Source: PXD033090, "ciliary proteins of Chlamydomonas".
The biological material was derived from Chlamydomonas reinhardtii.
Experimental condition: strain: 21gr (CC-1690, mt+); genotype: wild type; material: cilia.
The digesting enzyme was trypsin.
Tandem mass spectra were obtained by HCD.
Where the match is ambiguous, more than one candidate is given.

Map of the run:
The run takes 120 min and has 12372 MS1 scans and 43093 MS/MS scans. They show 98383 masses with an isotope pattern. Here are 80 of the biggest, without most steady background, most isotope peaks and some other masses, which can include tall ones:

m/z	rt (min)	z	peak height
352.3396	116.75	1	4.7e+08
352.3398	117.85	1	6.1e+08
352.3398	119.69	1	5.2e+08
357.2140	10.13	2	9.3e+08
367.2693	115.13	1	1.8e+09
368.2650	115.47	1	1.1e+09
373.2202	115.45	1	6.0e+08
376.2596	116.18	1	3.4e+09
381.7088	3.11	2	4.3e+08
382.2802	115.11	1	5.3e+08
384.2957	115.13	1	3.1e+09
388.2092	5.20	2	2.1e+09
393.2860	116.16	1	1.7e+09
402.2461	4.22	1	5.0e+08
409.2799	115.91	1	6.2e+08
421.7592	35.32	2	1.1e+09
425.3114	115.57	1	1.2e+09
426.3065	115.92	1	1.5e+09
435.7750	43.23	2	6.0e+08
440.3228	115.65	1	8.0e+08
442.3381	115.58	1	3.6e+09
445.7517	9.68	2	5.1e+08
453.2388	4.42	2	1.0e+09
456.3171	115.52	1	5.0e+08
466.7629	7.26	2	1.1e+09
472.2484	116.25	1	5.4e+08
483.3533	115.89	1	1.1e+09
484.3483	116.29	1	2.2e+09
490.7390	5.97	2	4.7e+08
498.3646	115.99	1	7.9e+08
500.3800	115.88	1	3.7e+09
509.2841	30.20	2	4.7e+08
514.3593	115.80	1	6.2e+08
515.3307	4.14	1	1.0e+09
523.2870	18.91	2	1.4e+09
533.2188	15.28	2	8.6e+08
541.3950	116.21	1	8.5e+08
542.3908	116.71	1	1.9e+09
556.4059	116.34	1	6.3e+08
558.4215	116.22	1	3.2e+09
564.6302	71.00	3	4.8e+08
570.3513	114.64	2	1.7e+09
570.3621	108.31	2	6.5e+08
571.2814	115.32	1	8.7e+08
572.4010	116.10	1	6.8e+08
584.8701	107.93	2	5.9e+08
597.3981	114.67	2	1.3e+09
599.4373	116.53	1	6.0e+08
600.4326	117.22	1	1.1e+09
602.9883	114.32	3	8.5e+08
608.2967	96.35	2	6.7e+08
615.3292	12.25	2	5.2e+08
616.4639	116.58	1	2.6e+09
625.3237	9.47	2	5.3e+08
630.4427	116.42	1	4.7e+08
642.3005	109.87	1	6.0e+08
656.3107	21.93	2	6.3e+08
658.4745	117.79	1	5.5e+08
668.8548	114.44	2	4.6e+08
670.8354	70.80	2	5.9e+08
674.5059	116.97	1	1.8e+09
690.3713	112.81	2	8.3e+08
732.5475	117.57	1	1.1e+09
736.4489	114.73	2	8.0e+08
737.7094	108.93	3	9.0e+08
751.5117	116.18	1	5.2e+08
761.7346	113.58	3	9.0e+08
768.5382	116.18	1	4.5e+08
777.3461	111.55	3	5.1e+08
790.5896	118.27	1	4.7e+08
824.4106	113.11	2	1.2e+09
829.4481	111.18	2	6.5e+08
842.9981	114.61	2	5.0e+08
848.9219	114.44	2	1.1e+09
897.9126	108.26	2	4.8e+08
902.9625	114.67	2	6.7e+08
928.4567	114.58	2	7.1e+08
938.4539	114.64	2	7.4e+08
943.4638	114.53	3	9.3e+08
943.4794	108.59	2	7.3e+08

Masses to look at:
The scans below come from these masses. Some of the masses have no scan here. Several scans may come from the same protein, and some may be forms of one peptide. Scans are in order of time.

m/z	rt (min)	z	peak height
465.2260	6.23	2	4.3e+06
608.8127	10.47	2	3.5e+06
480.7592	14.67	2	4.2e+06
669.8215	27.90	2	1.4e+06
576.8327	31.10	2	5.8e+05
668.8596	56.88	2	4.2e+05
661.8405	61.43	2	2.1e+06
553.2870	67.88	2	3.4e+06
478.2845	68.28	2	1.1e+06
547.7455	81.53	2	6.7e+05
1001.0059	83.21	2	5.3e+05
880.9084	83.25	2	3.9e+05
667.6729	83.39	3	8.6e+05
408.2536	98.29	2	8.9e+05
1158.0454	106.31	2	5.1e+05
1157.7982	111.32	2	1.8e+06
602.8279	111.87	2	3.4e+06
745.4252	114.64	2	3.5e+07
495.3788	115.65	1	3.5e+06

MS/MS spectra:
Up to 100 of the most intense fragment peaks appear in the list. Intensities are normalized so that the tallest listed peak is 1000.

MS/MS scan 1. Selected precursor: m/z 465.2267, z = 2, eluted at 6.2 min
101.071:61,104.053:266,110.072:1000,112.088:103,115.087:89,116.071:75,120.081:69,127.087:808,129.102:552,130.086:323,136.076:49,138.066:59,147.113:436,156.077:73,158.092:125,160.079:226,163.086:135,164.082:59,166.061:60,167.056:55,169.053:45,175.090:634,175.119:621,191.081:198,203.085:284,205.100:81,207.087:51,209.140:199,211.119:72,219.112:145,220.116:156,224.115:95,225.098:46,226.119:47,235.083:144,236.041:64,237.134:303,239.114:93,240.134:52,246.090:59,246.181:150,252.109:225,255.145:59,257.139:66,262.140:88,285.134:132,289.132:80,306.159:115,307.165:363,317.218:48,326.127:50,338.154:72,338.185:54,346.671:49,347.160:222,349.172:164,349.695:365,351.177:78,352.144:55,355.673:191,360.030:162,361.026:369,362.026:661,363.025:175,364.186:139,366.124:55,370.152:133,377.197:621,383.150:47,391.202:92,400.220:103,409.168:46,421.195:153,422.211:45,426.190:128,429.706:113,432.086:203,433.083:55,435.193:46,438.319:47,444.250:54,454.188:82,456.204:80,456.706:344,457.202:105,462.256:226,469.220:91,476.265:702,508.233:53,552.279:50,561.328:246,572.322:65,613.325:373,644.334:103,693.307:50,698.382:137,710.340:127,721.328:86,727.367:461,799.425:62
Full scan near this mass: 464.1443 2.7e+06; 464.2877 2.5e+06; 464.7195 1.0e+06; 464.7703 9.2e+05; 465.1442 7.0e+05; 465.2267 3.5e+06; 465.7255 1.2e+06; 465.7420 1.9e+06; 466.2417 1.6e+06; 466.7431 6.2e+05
Hits:
  AMNHVAMR - near certain, 99%
Assignments: imm(M) (104.053) | imm(H) (110.072) | imm(R-17) (112.088) | y1-17 (158.092) | a2 (175.090) | y1 (175.119) | b2 (203.085) | a3 (289.132) | y2 (306.159) | y5^2 (307.165) | NHV internal (351.177) | y6-17^2 (355.673) | y6^2 (364.186) | y3 (377.197) | MNH internal (383.150) | y7-17^2 (421.195) | NHVA internal (422.211) | a4 (426.190) | y7^2 (429.706) | b4 (454.188) | y4 (476.265) | y5 (613.325) | y6-17 (710.340) | y6 (727.367)

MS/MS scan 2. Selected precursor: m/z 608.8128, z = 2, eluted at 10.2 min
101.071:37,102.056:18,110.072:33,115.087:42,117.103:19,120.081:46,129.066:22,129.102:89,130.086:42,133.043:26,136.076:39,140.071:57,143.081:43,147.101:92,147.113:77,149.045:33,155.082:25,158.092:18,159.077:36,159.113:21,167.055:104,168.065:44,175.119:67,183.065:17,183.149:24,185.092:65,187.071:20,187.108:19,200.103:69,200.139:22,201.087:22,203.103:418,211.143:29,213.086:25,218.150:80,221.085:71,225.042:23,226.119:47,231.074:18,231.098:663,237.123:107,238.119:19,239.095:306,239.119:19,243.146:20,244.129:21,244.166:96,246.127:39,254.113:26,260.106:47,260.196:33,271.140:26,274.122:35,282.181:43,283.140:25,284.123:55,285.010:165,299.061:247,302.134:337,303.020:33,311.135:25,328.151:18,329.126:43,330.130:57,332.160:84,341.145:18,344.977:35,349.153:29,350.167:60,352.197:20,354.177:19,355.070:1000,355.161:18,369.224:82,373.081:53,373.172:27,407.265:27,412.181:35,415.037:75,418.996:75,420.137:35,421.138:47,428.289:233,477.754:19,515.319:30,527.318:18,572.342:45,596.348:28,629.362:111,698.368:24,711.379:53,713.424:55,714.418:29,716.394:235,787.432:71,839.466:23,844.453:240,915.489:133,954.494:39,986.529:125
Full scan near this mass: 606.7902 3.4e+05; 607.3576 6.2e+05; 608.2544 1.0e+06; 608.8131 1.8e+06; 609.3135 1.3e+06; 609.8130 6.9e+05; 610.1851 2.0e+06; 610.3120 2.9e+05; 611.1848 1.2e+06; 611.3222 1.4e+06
Hits:
  TEAAGASGGSPLAK - near certain, 99%
Assignments: imm(E) (102.056) | y1-18 (129.102) | y1-17 (130.086) | y1 (147.113) | AAG internal (200.103) | y2-18 (200.139) | a2 (203.103) | b2-18 (213.086) | y2 (218.150) | b2 (231.098) | AAGA internal (271.140) | PLA internal (282.181) | b3-18 (284.123) | b3 (302.134) | b4-18 (355.161) | b4 (373.172) | b5-18 (412.181) | y4 (428.289) | y5 (515.319) | y6 (572.342) | y7 (629.362) | y8 (716.394) | y9 (787.432) | y10 (844.453) | y11 (915.489) | y12 (986.529)

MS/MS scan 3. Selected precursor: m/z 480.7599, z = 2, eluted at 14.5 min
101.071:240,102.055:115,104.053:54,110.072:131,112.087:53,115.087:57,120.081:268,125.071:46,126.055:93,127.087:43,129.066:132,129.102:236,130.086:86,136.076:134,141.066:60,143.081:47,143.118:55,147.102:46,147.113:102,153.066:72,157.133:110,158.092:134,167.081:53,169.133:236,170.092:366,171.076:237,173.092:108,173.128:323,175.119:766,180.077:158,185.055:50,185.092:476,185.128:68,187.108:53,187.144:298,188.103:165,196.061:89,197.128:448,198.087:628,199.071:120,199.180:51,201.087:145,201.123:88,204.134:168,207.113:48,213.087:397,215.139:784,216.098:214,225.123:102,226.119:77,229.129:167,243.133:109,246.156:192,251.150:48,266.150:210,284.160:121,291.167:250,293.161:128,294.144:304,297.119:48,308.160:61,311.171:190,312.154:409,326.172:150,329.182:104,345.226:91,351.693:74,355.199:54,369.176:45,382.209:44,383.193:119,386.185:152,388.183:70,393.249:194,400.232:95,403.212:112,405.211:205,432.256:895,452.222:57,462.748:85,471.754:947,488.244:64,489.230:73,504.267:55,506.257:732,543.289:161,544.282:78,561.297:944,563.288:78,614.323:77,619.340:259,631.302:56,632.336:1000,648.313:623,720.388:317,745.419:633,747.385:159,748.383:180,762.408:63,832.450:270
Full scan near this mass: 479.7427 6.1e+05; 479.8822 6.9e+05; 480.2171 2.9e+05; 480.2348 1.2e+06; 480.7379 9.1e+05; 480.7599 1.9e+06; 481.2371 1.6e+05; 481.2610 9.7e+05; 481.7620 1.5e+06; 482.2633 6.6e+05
Hits:
  QSLAESVAR - near certain, 99%
Assignments: a1 (101.071) | imm(E) (102.055) | imm(R-17) (112.087) | LA-28 internal (157.133) | y1-17 (158.092) | AE-28 internal (173.092) | SL-28 internal (173.128) | y1 (175.119) | LA internal (185.128) | SV internal (187.108) | a2 (188.103) | b2-18 (198.087) | b2-17 (199.071) | AE internal (201.087) | SL internal (201.123) | b2 (216.098) | y2-17 (229.129) | y2 (246.156) | y6-17^2 (308.160) | b3-18 (311.171) | b3-17 (312.154) | b3 (329.182) | y3 (345.226) | b4-18 (382.209) | b4-17 (383.193) | y4 (432.256) | p-18^2 (471.754) | y5-18 (543.289) | y5 (561.297) | y6-18 (614.323) | y6 (632.336) | y7 (745.419) | y8 (832.450)

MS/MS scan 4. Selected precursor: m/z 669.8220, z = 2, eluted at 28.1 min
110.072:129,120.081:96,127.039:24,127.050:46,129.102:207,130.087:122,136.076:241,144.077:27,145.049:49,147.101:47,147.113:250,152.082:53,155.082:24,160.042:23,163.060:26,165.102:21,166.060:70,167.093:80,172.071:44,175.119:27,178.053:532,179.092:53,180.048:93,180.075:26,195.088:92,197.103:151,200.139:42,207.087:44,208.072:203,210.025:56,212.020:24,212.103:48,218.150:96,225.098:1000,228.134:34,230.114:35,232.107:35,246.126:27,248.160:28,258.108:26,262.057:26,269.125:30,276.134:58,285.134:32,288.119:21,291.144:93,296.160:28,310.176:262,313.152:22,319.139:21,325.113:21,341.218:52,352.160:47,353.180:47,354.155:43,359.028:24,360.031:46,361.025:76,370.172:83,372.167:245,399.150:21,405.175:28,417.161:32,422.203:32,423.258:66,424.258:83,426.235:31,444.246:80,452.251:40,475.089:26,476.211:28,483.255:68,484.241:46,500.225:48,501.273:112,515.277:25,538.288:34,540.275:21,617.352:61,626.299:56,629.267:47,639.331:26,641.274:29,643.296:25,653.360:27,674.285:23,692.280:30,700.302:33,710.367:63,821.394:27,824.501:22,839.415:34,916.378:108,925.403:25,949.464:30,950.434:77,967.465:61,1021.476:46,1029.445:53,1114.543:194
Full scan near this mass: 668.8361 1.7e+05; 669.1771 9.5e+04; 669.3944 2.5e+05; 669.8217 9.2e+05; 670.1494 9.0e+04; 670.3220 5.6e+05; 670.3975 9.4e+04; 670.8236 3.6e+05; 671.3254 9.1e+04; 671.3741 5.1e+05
Hits:
  SHFQEATDIYK - near certain, 99%
Assignments: imm(H) (110.072) | imm(F) (120.081) | y1-18 (129.102) | y1-17 (130.087) | imm(Y) (136.076) | y1 (147.113) | a2 (197.103) | b2-18 (207.087) | b2 (225.098) | QE-28 internal (230.114) | QE internal (258.108) | FQ internal (276.134) | HF internal (285.134) | ATD internal (288.119) | y2 (310.176) | b3-18 (354.155) | b3 (372.167) | FQE internal (405.175) | EATD internal (417.161) | y3 (423.258) | FQEA internal (476.211) | y8^2 (484.241) | b4 (500.225) | y4 (538.288) | y10^2 (626.299) | b5 (629.267) | y5 (639.331) | b6 (700.302) | y6 (710.367) | y7-18 (821.394) | y7 (839.415) | b8 (916.378) | y8-18 (949.464) | y8 (967.465) | y9 (1114.543)

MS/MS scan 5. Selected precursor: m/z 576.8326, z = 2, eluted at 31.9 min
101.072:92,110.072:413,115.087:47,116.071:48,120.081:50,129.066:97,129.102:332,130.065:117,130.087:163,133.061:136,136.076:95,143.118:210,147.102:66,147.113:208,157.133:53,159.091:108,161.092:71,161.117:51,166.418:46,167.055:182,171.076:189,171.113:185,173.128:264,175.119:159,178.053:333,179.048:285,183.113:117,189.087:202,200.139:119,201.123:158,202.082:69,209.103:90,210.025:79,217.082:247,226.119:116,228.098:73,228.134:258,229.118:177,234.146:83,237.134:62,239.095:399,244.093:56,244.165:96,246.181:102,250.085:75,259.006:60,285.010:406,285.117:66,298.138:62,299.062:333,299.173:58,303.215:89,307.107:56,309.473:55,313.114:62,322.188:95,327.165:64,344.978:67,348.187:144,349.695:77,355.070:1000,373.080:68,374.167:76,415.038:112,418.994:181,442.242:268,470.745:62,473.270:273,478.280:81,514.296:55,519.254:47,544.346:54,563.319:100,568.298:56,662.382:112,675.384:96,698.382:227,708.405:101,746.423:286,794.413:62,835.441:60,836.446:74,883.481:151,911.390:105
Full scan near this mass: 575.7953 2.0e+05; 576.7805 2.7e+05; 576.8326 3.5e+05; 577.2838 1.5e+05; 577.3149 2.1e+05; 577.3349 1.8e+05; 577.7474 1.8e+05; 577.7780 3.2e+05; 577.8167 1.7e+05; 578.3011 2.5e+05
Hits:
  AVVHAMLGQVK - near certain, 99%
Assignments: imm(Q) (101.072) | imm(H) (110.072) | y1-18 (129.102) | y1-17 (130.087) | a2 (143.118) | y1 (147.113) | b2 (171.113) | y2 (246.181) | y8^2 (442.242) | b5 (478.280) | y5 (544.346) | y6 (675.384) | y7 (746.423) | y8 (883.481)

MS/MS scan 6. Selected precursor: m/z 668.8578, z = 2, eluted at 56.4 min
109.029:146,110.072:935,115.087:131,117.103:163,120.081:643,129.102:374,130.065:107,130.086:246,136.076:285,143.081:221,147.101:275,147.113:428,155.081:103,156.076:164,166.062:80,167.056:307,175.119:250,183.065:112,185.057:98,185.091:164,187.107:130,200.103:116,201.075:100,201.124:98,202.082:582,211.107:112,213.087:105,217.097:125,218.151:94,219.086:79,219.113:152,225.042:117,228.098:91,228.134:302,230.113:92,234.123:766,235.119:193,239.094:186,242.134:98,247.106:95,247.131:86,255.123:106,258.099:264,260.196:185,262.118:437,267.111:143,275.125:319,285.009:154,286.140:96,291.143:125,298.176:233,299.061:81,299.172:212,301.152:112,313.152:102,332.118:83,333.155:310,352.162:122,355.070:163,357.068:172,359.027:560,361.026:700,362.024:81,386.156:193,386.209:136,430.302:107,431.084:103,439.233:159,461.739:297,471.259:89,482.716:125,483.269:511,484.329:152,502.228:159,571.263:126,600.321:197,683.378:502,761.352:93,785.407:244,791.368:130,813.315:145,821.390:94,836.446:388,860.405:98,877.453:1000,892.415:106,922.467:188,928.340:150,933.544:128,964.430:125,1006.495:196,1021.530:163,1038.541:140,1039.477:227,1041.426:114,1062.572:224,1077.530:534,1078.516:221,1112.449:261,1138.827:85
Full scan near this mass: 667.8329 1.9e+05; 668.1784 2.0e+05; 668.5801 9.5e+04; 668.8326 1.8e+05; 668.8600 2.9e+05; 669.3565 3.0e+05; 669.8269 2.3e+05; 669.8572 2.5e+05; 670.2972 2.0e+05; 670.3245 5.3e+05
Hits:
  HHEVGEAFGLIK - likely, 80%
  none of these - long shot, 20%
Assignments: imm(H) (110.072) | imm(F) (120.081) | y1-18 (129.102) | y1-17 (130.086) | y1 (147.113) | a2 (247.131) | y2 (260.196) | b2 (275.125) | EVG internal (286.140) | b3-18 (386.156) | y4 (430.302) | b9^2 (482.716) | y11^2 (600.321) | y9 (933.544) | b9 (964.430) | y10 (1062.572)
Probable co-eluting peptide: NFAEPNNLYTR [z=2] - y1 (175.119) | b2 (262.118) | b3 (333.155) | y3 (439.233) | y7 (877.453) | y8 (1006.495) | y9 (1077.530)

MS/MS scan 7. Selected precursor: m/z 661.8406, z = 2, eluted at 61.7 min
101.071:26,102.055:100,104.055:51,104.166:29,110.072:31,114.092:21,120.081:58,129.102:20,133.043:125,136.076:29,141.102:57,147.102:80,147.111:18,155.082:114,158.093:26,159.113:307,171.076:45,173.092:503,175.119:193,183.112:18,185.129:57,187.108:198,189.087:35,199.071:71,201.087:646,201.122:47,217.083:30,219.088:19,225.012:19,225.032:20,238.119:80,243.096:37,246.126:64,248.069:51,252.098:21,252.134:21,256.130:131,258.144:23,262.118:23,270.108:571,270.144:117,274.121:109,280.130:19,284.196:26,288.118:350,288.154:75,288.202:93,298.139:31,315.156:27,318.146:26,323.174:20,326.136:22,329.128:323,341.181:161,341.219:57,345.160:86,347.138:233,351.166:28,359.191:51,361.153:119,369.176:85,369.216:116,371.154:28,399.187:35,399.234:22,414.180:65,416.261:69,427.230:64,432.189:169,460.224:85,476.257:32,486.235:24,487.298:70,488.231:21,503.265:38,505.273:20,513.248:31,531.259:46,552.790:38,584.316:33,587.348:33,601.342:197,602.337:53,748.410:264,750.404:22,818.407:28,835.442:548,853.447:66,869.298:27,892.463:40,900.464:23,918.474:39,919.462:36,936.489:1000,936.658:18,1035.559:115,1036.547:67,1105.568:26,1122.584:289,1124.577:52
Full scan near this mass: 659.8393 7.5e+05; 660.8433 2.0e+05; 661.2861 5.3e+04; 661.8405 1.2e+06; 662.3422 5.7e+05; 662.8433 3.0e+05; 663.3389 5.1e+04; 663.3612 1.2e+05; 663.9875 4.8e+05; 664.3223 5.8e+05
Hits:
  AESVTSFNAQLR - near certain, 99%
Assignments: imm(Q) (101.071) | imm(E) (102.055) | imm(F) (120.081) | y1-17 (158.093) | SV-28 internal (159.113) | TS-18 internal (171.076) | a2 (173.092) | y1 (175.119) | VT-18 internal (183.112) | SV internal (187.108) | TS internal (189.087) | ES-18 internal (199.071) | b2 (201.087) | VT internal (201.122) | ES internal (217.083) | FN internal (262.118) | b3-18 (270.108) | SVT-18 internal (270.144) | b3 (288.118) | SVT internal (288.154) | y2 (288.202) | b4-18 (369.176) | y3-17 (399.234) | y3 (416.261) | NAQL internal (427.230) | y4 (487.298) | b5 (488.231) | y10-18^2 (552.790) | y5-17 (584.316) | y5 (601.342) | y6 (748.410) | y7-17 (818.407) | y7 (835.442) | y8-18 (918.474) | y8-17 (919.462) | y8 (936.489) | y9 (1035.559) | y10-17 (1105.568) | y10 (1122.584)

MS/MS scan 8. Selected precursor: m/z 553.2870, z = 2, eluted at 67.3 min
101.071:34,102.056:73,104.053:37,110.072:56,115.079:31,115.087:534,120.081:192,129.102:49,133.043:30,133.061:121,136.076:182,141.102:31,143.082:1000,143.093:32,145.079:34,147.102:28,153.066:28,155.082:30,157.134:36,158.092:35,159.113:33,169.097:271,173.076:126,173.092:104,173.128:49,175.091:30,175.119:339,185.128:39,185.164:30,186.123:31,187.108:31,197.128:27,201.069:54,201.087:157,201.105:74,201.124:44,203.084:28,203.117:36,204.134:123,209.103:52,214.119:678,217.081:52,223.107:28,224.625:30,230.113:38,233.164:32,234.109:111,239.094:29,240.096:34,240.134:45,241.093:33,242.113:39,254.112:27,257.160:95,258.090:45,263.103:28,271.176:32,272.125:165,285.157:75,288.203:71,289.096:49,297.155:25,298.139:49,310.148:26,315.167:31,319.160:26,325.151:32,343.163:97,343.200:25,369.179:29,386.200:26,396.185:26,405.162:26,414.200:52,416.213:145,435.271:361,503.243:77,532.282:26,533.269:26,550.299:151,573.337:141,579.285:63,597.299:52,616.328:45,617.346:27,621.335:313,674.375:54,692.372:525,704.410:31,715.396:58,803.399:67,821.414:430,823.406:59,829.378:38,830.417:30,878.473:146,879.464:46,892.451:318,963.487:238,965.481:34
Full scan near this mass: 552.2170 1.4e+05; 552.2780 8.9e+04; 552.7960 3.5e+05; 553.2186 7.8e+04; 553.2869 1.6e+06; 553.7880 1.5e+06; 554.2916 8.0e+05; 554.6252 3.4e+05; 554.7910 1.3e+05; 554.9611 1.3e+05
Hits:
  AAAAEAADFLR - near certain, 99%
Assignments: imm(E) (102.056) | a2 (115.087) | imm(F) (120.081) | b2 (143.082) | y1-17 (158.092) | AE-28 internal (173.092) | y1 (175.119) | a3 (186.123) | AE internal (201.087) | b3 (214.119) | AAE-18 internal (254.112) | a4 (257.160) | DF internal (263.103) | y2-17 (271.176) | AAE internal (272.125) | b4 (285.157) | y2 (288.203) | AAAE internal (343.163) | a5 (386.200) | b5-18 (396.185) | b5 (414.200) | y3 (435.271) | y4-17 (533.269) | y4 (550.299) | y5 (621.335) | y6 (692.372) | y7-18 (803.399) | y7 (821.414) | y8 (892.451) | y9 (963.487)

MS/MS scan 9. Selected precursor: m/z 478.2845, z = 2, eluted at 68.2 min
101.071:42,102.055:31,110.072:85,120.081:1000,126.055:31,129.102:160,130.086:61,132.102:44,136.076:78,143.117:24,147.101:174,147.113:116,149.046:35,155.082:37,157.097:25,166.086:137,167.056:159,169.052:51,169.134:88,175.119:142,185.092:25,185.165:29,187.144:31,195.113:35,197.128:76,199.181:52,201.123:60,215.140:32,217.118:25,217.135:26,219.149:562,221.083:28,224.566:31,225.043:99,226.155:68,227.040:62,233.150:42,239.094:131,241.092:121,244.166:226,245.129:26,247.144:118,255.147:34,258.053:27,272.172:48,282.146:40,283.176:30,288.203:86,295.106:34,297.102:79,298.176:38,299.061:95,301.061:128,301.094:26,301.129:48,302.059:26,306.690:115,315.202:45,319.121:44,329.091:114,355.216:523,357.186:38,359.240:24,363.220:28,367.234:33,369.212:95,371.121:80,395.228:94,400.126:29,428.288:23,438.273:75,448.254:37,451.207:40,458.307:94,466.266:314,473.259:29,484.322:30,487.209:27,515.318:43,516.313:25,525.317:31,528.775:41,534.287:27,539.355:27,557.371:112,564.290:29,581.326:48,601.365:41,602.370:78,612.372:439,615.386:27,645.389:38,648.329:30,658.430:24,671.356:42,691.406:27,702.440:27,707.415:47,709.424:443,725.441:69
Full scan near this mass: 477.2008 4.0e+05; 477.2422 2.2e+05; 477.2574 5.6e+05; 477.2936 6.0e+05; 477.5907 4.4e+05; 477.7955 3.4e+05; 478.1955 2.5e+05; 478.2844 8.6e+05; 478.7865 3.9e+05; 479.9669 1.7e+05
Hits:
  VFPPSLAPK - near certain, 99%
Assignments: imm(F) (120.081) | y1-18 (129.102) | y1-17 (130.086) | y1 (147.113) | PS-28 internal (157.097) | PS internal (185.092) | PP internal (195.113) | SL internal (201.123) | FP-28 internal (217.135) | a2 (219.149) | y2-18 (226.155) | y2 (244.166) | FP internal (245.129) | b2 (247.144) | PPS internal (282.146) | y3-17 (298.176) | y6^2 (306.690) | y3 (315.202) | y7^2 (355.216) | PSLA internal (369.212) | PPSL internal (395.228) | y4 (428.288) | PPSLA internal (466.266) | y5 (515.318) | y6 (612.372) | y7 (709.424)

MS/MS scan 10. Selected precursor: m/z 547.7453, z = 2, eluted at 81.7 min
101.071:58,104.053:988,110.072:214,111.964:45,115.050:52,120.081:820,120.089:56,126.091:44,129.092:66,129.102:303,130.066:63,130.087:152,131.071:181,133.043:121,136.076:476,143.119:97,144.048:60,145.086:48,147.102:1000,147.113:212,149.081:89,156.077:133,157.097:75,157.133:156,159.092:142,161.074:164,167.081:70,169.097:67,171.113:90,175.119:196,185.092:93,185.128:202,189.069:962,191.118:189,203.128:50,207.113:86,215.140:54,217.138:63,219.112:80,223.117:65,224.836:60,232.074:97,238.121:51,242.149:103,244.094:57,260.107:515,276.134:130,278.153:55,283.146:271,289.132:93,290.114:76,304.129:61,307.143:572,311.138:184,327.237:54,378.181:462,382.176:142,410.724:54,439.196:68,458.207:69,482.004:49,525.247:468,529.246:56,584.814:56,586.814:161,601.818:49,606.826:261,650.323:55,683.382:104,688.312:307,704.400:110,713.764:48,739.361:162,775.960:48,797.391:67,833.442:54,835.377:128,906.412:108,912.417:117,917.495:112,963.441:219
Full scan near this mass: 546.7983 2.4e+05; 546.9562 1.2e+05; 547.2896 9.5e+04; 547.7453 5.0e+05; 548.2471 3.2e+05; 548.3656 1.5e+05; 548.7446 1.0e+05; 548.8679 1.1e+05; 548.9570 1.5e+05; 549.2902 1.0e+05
Hits:
  MGAFYFAC[Carbamidomethyl]K - near certain, 99%
Assignments: imm(M) (104.053) | imm(F) (120.081) | y1-18 (129.102) | y1-17 (130.087) | imm(C(cam)) (133.043) | imm(Y) (136.076) | y1 (147.113) | a2 (161.074) | b2 (189.069) | AF-28 internal (191.118) | AF internal (219.112) | AC[Carbamidomethyl] internal (232.074) | b3 (260.107) | GAF internal (276.134) | FY-28 internal (283.146) | y2-18 (289.132) | y2-17 (290.114) | y2 (307.143) | FY internal (311.138) | y3 (378.181) | AFY internal (382.176) | GAFY internal (439.196) | FYF internal (458.207) | y4 (525.247) | AFYF internal (529.246) | y5 (688.312) | y6 (835.377) | y7 (906.412) | y8 (963.441)

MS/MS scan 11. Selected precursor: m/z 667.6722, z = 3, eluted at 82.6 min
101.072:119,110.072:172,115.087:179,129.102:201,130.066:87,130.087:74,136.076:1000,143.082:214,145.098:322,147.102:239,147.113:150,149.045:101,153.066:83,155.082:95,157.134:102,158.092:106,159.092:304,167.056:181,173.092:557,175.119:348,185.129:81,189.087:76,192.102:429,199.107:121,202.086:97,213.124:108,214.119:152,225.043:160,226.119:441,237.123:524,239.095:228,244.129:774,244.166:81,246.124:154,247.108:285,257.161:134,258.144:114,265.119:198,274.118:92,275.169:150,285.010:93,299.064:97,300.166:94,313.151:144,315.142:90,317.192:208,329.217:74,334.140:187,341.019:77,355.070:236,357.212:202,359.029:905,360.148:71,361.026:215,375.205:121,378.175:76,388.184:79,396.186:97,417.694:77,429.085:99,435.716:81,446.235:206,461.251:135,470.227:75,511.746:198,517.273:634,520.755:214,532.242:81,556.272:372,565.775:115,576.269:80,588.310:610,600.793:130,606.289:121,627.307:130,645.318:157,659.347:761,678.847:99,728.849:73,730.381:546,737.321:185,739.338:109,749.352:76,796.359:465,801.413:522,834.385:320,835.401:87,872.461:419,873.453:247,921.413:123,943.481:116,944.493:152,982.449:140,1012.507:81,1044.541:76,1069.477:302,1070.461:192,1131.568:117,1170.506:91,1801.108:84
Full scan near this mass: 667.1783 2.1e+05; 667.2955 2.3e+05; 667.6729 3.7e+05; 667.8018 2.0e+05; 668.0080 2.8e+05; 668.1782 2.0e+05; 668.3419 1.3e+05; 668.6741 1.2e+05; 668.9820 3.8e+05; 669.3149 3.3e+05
Hits:
  TAALGSGSPQSTAAAAAAAEAAR - near certain, 99%
Assignments: imm(Q) (101.072) | a2 (145.098) | b2-18 (155.082) | y1-17 (158.092) | b2 (173.092) | y1 (175.119) | AAA internal (214.119) | b3-18 (226.119) | b3 (244.129) | LGS internal (258.144) | y3-17 (300.166) | SPQ internal (313.151) | y3 (317.192) | a4 (329.217) | b4 (357.212) | QSTA internal (388.184) | y4 (446.235) | y5 (517.273) | PQSTAA internal (556.272) | y6 (588.310) | b8-18 (627.307) | b8 (645.318) | y7 (659.347) | y15^2 (678.847) | y8 (730.381) | y9 (801.413) | y10 (872.461) | y11 (943.481) | y12 (1044.541) | y13 (1131.568)

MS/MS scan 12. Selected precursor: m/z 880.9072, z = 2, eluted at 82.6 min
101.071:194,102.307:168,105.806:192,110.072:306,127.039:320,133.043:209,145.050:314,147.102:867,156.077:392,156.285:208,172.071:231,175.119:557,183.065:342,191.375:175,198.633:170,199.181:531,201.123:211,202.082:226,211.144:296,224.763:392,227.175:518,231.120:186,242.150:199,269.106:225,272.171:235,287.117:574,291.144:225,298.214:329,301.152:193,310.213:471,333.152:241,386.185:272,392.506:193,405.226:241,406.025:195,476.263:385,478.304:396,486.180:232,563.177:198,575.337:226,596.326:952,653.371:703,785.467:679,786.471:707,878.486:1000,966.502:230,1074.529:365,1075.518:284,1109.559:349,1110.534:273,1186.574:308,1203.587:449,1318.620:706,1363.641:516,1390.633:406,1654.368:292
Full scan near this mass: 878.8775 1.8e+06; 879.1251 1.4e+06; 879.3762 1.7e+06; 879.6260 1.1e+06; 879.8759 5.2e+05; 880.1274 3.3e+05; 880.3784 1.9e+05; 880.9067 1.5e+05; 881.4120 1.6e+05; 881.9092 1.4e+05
Hits:
  GNNSADQC[Carbamidomethyl]EPIVAVMR - very likely, 90%
Assignments: imm(Q) (101.071) | imm(C(cam)) (133.043) | b2 (172.071) | y1 (175.119) | y3 (405.226) | y4 (476.263) | y7 (785.467)

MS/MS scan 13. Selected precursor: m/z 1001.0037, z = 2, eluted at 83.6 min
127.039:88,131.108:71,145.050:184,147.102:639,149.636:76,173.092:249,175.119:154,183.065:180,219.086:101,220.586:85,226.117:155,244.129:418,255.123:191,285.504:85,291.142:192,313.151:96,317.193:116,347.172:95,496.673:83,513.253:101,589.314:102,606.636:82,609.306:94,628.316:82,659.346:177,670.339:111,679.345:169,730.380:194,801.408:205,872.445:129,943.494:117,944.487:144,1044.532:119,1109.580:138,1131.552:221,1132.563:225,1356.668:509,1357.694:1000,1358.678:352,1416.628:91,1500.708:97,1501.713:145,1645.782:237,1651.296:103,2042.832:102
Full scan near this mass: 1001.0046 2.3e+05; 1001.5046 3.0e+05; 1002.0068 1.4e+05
Same neutral mass as scan 11, in a different charge state. Shared peaks include that scan's y1, y3, y7, y8, y9, y10, y11 and y12.
Hits:
  TAALGSGSPQSTAAAAAAAEAAR - near certain, 99%
Assignments: b2 (173.092) | y1 (175.119) | b3-18 (226.117) | b3 (244.129) | SPQ internal (313.151) | y3 (317.193) | y7 (659.346) | y15-17^2 (670.339) | y8 (730.380) | y9 (801.408) | y10 (872.445) | y11 (943.494) | y12 (1044.532) | y15 (1356.668)

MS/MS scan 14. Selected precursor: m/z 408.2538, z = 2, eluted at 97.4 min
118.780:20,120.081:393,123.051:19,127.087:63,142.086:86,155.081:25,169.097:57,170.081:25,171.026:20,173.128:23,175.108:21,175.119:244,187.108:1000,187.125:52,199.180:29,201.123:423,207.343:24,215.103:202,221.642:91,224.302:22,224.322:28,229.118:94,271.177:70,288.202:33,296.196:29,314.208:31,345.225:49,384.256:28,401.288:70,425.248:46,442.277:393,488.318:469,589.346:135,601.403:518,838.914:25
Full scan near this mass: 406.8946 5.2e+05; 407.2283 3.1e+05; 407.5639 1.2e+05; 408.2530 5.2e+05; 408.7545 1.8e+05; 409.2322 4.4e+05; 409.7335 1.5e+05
Hits:
  DVISLLR - near certain, 98%
Assignments: IS-28 internal (173.128) | y1 (175.119) | a2 (187.108) | IS internal (201.123) | b2 (215.103) | y2-17 (271.177) | y2 (288.202) | ISL-18 internal (296.196) | ISL internal (314.208) | y3-17 (384.256) | y3 (401.288) | y4 (488.318) | y5 (601.403)

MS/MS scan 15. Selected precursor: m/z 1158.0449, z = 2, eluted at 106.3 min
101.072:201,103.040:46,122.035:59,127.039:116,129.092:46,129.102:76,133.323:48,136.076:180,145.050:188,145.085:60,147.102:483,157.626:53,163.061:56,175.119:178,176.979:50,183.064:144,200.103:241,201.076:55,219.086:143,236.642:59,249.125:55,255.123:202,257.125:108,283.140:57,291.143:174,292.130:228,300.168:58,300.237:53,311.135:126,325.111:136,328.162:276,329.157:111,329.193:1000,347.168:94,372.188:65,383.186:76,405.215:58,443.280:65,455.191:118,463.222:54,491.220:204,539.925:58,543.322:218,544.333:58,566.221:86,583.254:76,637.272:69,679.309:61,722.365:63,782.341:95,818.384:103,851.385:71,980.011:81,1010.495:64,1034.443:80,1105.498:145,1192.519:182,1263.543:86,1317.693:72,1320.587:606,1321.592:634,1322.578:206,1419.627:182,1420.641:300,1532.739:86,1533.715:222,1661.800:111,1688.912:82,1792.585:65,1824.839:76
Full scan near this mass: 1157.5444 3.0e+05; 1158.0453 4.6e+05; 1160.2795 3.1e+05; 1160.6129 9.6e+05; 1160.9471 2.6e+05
Hits:
  AQQYYQLVGASASEC[Carbamidomethyl]DTIPGR with an M+1 precursor - near certain, 98%
Assignments: imm(Q) (101.072) | imm(Y) (136.076) | y1 (175.119) | b2 (200.103) | QQ internal (257.125) | QY internal (292.130) | a3 (300.168) | b3-17 (311.135) | b3 (328.162) | y3 (329.193) | YQL internal (405.215) | QYY internal (455.191) | b4 (491.220) | y5 (543.322) | QQYY internal (583.254) | b5-17 (637.272) | b6 (782.341) | y7 (818.384) | y9 (1034.443) | y10 (1105.498) | y11 (1192.519) | y12 (1263.543) | y13 (1320.587) | y13 iso1 (1321.592) | y14 (1419.627) | y14 iso1 (1420.641) | y15 (1532.739)

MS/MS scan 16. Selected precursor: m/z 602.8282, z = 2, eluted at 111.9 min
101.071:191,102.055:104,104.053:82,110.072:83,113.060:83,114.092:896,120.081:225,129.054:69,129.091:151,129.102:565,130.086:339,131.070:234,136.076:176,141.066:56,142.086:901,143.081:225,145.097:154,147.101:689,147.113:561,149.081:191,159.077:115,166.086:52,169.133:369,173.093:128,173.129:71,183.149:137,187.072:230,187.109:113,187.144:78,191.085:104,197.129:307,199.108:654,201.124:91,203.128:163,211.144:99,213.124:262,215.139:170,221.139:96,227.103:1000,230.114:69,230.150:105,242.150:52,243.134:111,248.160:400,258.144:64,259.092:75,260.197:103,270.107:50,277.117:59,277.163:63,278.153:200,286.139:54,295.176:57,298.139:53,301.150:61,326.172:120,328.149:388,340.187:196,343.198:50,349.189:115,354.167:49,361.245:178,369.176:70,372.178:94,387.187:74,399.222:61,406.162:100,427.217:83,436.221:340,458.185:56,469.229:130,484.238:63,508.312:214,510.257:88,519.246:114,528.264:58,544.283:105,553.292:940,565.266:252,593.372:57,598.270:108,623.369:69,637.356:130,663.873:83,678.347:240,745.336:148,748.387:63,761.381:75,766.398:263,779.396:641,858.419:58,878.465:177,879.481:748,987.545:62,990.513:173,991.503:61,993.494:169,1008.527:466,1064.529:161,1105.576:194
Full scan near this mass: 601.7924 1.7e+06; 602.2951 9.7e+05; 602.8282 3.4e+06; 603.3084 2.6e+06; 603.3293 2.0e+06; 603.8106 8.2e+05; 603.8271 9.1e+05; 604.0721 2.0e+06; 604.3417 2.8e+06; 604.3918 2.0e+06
Hits:
  VPELEEFLTK - near certain, 99%
Assignments: imm(E) (102.055) | imm(F) (120.081) | y1-18 (129.102) | y1-17 (130.086) | y1 (147.113) | a2 (169.133) | b2 (197.129) | y2-18 (230.150) | y2 (248.160) | b3 (326.172) | PEL internal (340.187) | ELE-18 internal (354.167) | y3 (361.245) | ELE internal (372.178) | EEF internal (406.162) | PELE internal (469.229) | y4 (508.312) | LEEF internal (519.246) | y9-18^2 (544.283) | y9^2 (553.292) | PELEE internal (598.270) | y5 (637.356) | PELEEF internal (745.336) | y6-18 (748.387) | y6 (766.398) | y7 (879.481) | y8-18 (990.513) | y8-17 (991.503) | y8 (1008.527) | y9 (1105.576)

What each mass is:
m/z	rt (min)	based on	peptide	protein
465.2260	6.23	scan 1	AMNHVAMR	Uncharacterized protein (A0A2K3DBQ1)
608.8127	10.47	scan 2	TEAAGASGGSPLAK	Uncharacterized protein (A0A2K3DBQ1)
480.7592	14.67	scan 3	QSLAESVAR	Uncharacterized protein (A0A2K3DBQ1)
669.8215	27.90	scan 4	SHFQEATDIYK	DYF13
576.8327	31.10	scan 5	AVVHAMLGQVK	DYF13
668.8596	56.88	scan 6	HHEVGEAFGLIK (uncertain)	DYF13, if the peptide is right
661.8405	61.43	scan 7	AESVTSFNAQLR	Uncharacterized protein (A0A2K3DBQ1)
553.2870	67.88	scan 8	AAAAEAADFLR	Uncharacterized protein (A0A2K3DBQ1)
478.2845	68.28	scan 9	VFPPSLAPK	Uncharacterized protein (A0A2K3DBQ1)
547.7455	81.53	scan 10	MGAFYFAC[Carbamidomethyl]K	DYF13
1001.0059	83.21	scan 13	TAALGSGSPQSTAAAAAAAEAAR	Uncharacterized protein (A0A2K3DBQ1)
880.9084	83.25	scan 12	GNNSADQC[Carbamidomethyl]EPIVAVMR	DYF13
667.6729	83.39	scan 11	TAALGSGSPQSTAAAAAAAEAAR	Uncharacterized protein (A0A2K3DBQ1)
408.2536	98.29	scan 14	DVISLLR	DYF13
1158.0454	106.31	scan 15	AQQYYQLVGASASEC[Carbamidomethyl]DTIPGR with an M+1 precursor	DYF13
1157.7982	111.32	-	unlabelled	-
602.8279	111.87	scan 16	VPELEEFLTK	DYF13
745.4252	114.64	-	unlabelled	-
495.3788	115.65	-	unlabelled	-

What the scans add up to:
- Scans 1, 2, 3, 7, 8, 9, 11 and 13: 7 peptides of Uncharacterized protein (CHLRE_10g458600v5, A0A2K3DBQ1). These scans cover residues 40-48, 85-96, 119-150, 322-329, 412-422 and 443-456 of its 458 residues.
- Scans 4, 5, 10, 12, 14, 15 and 16: 7 peptides of Intraflagellar transport protein 56 (DYF13, A8JA42). These scans cover residues 27-36, 165-175, 323-333, 342-362, 474-482 and 523-545 of its 555 residues. Scan 6 may belong here too.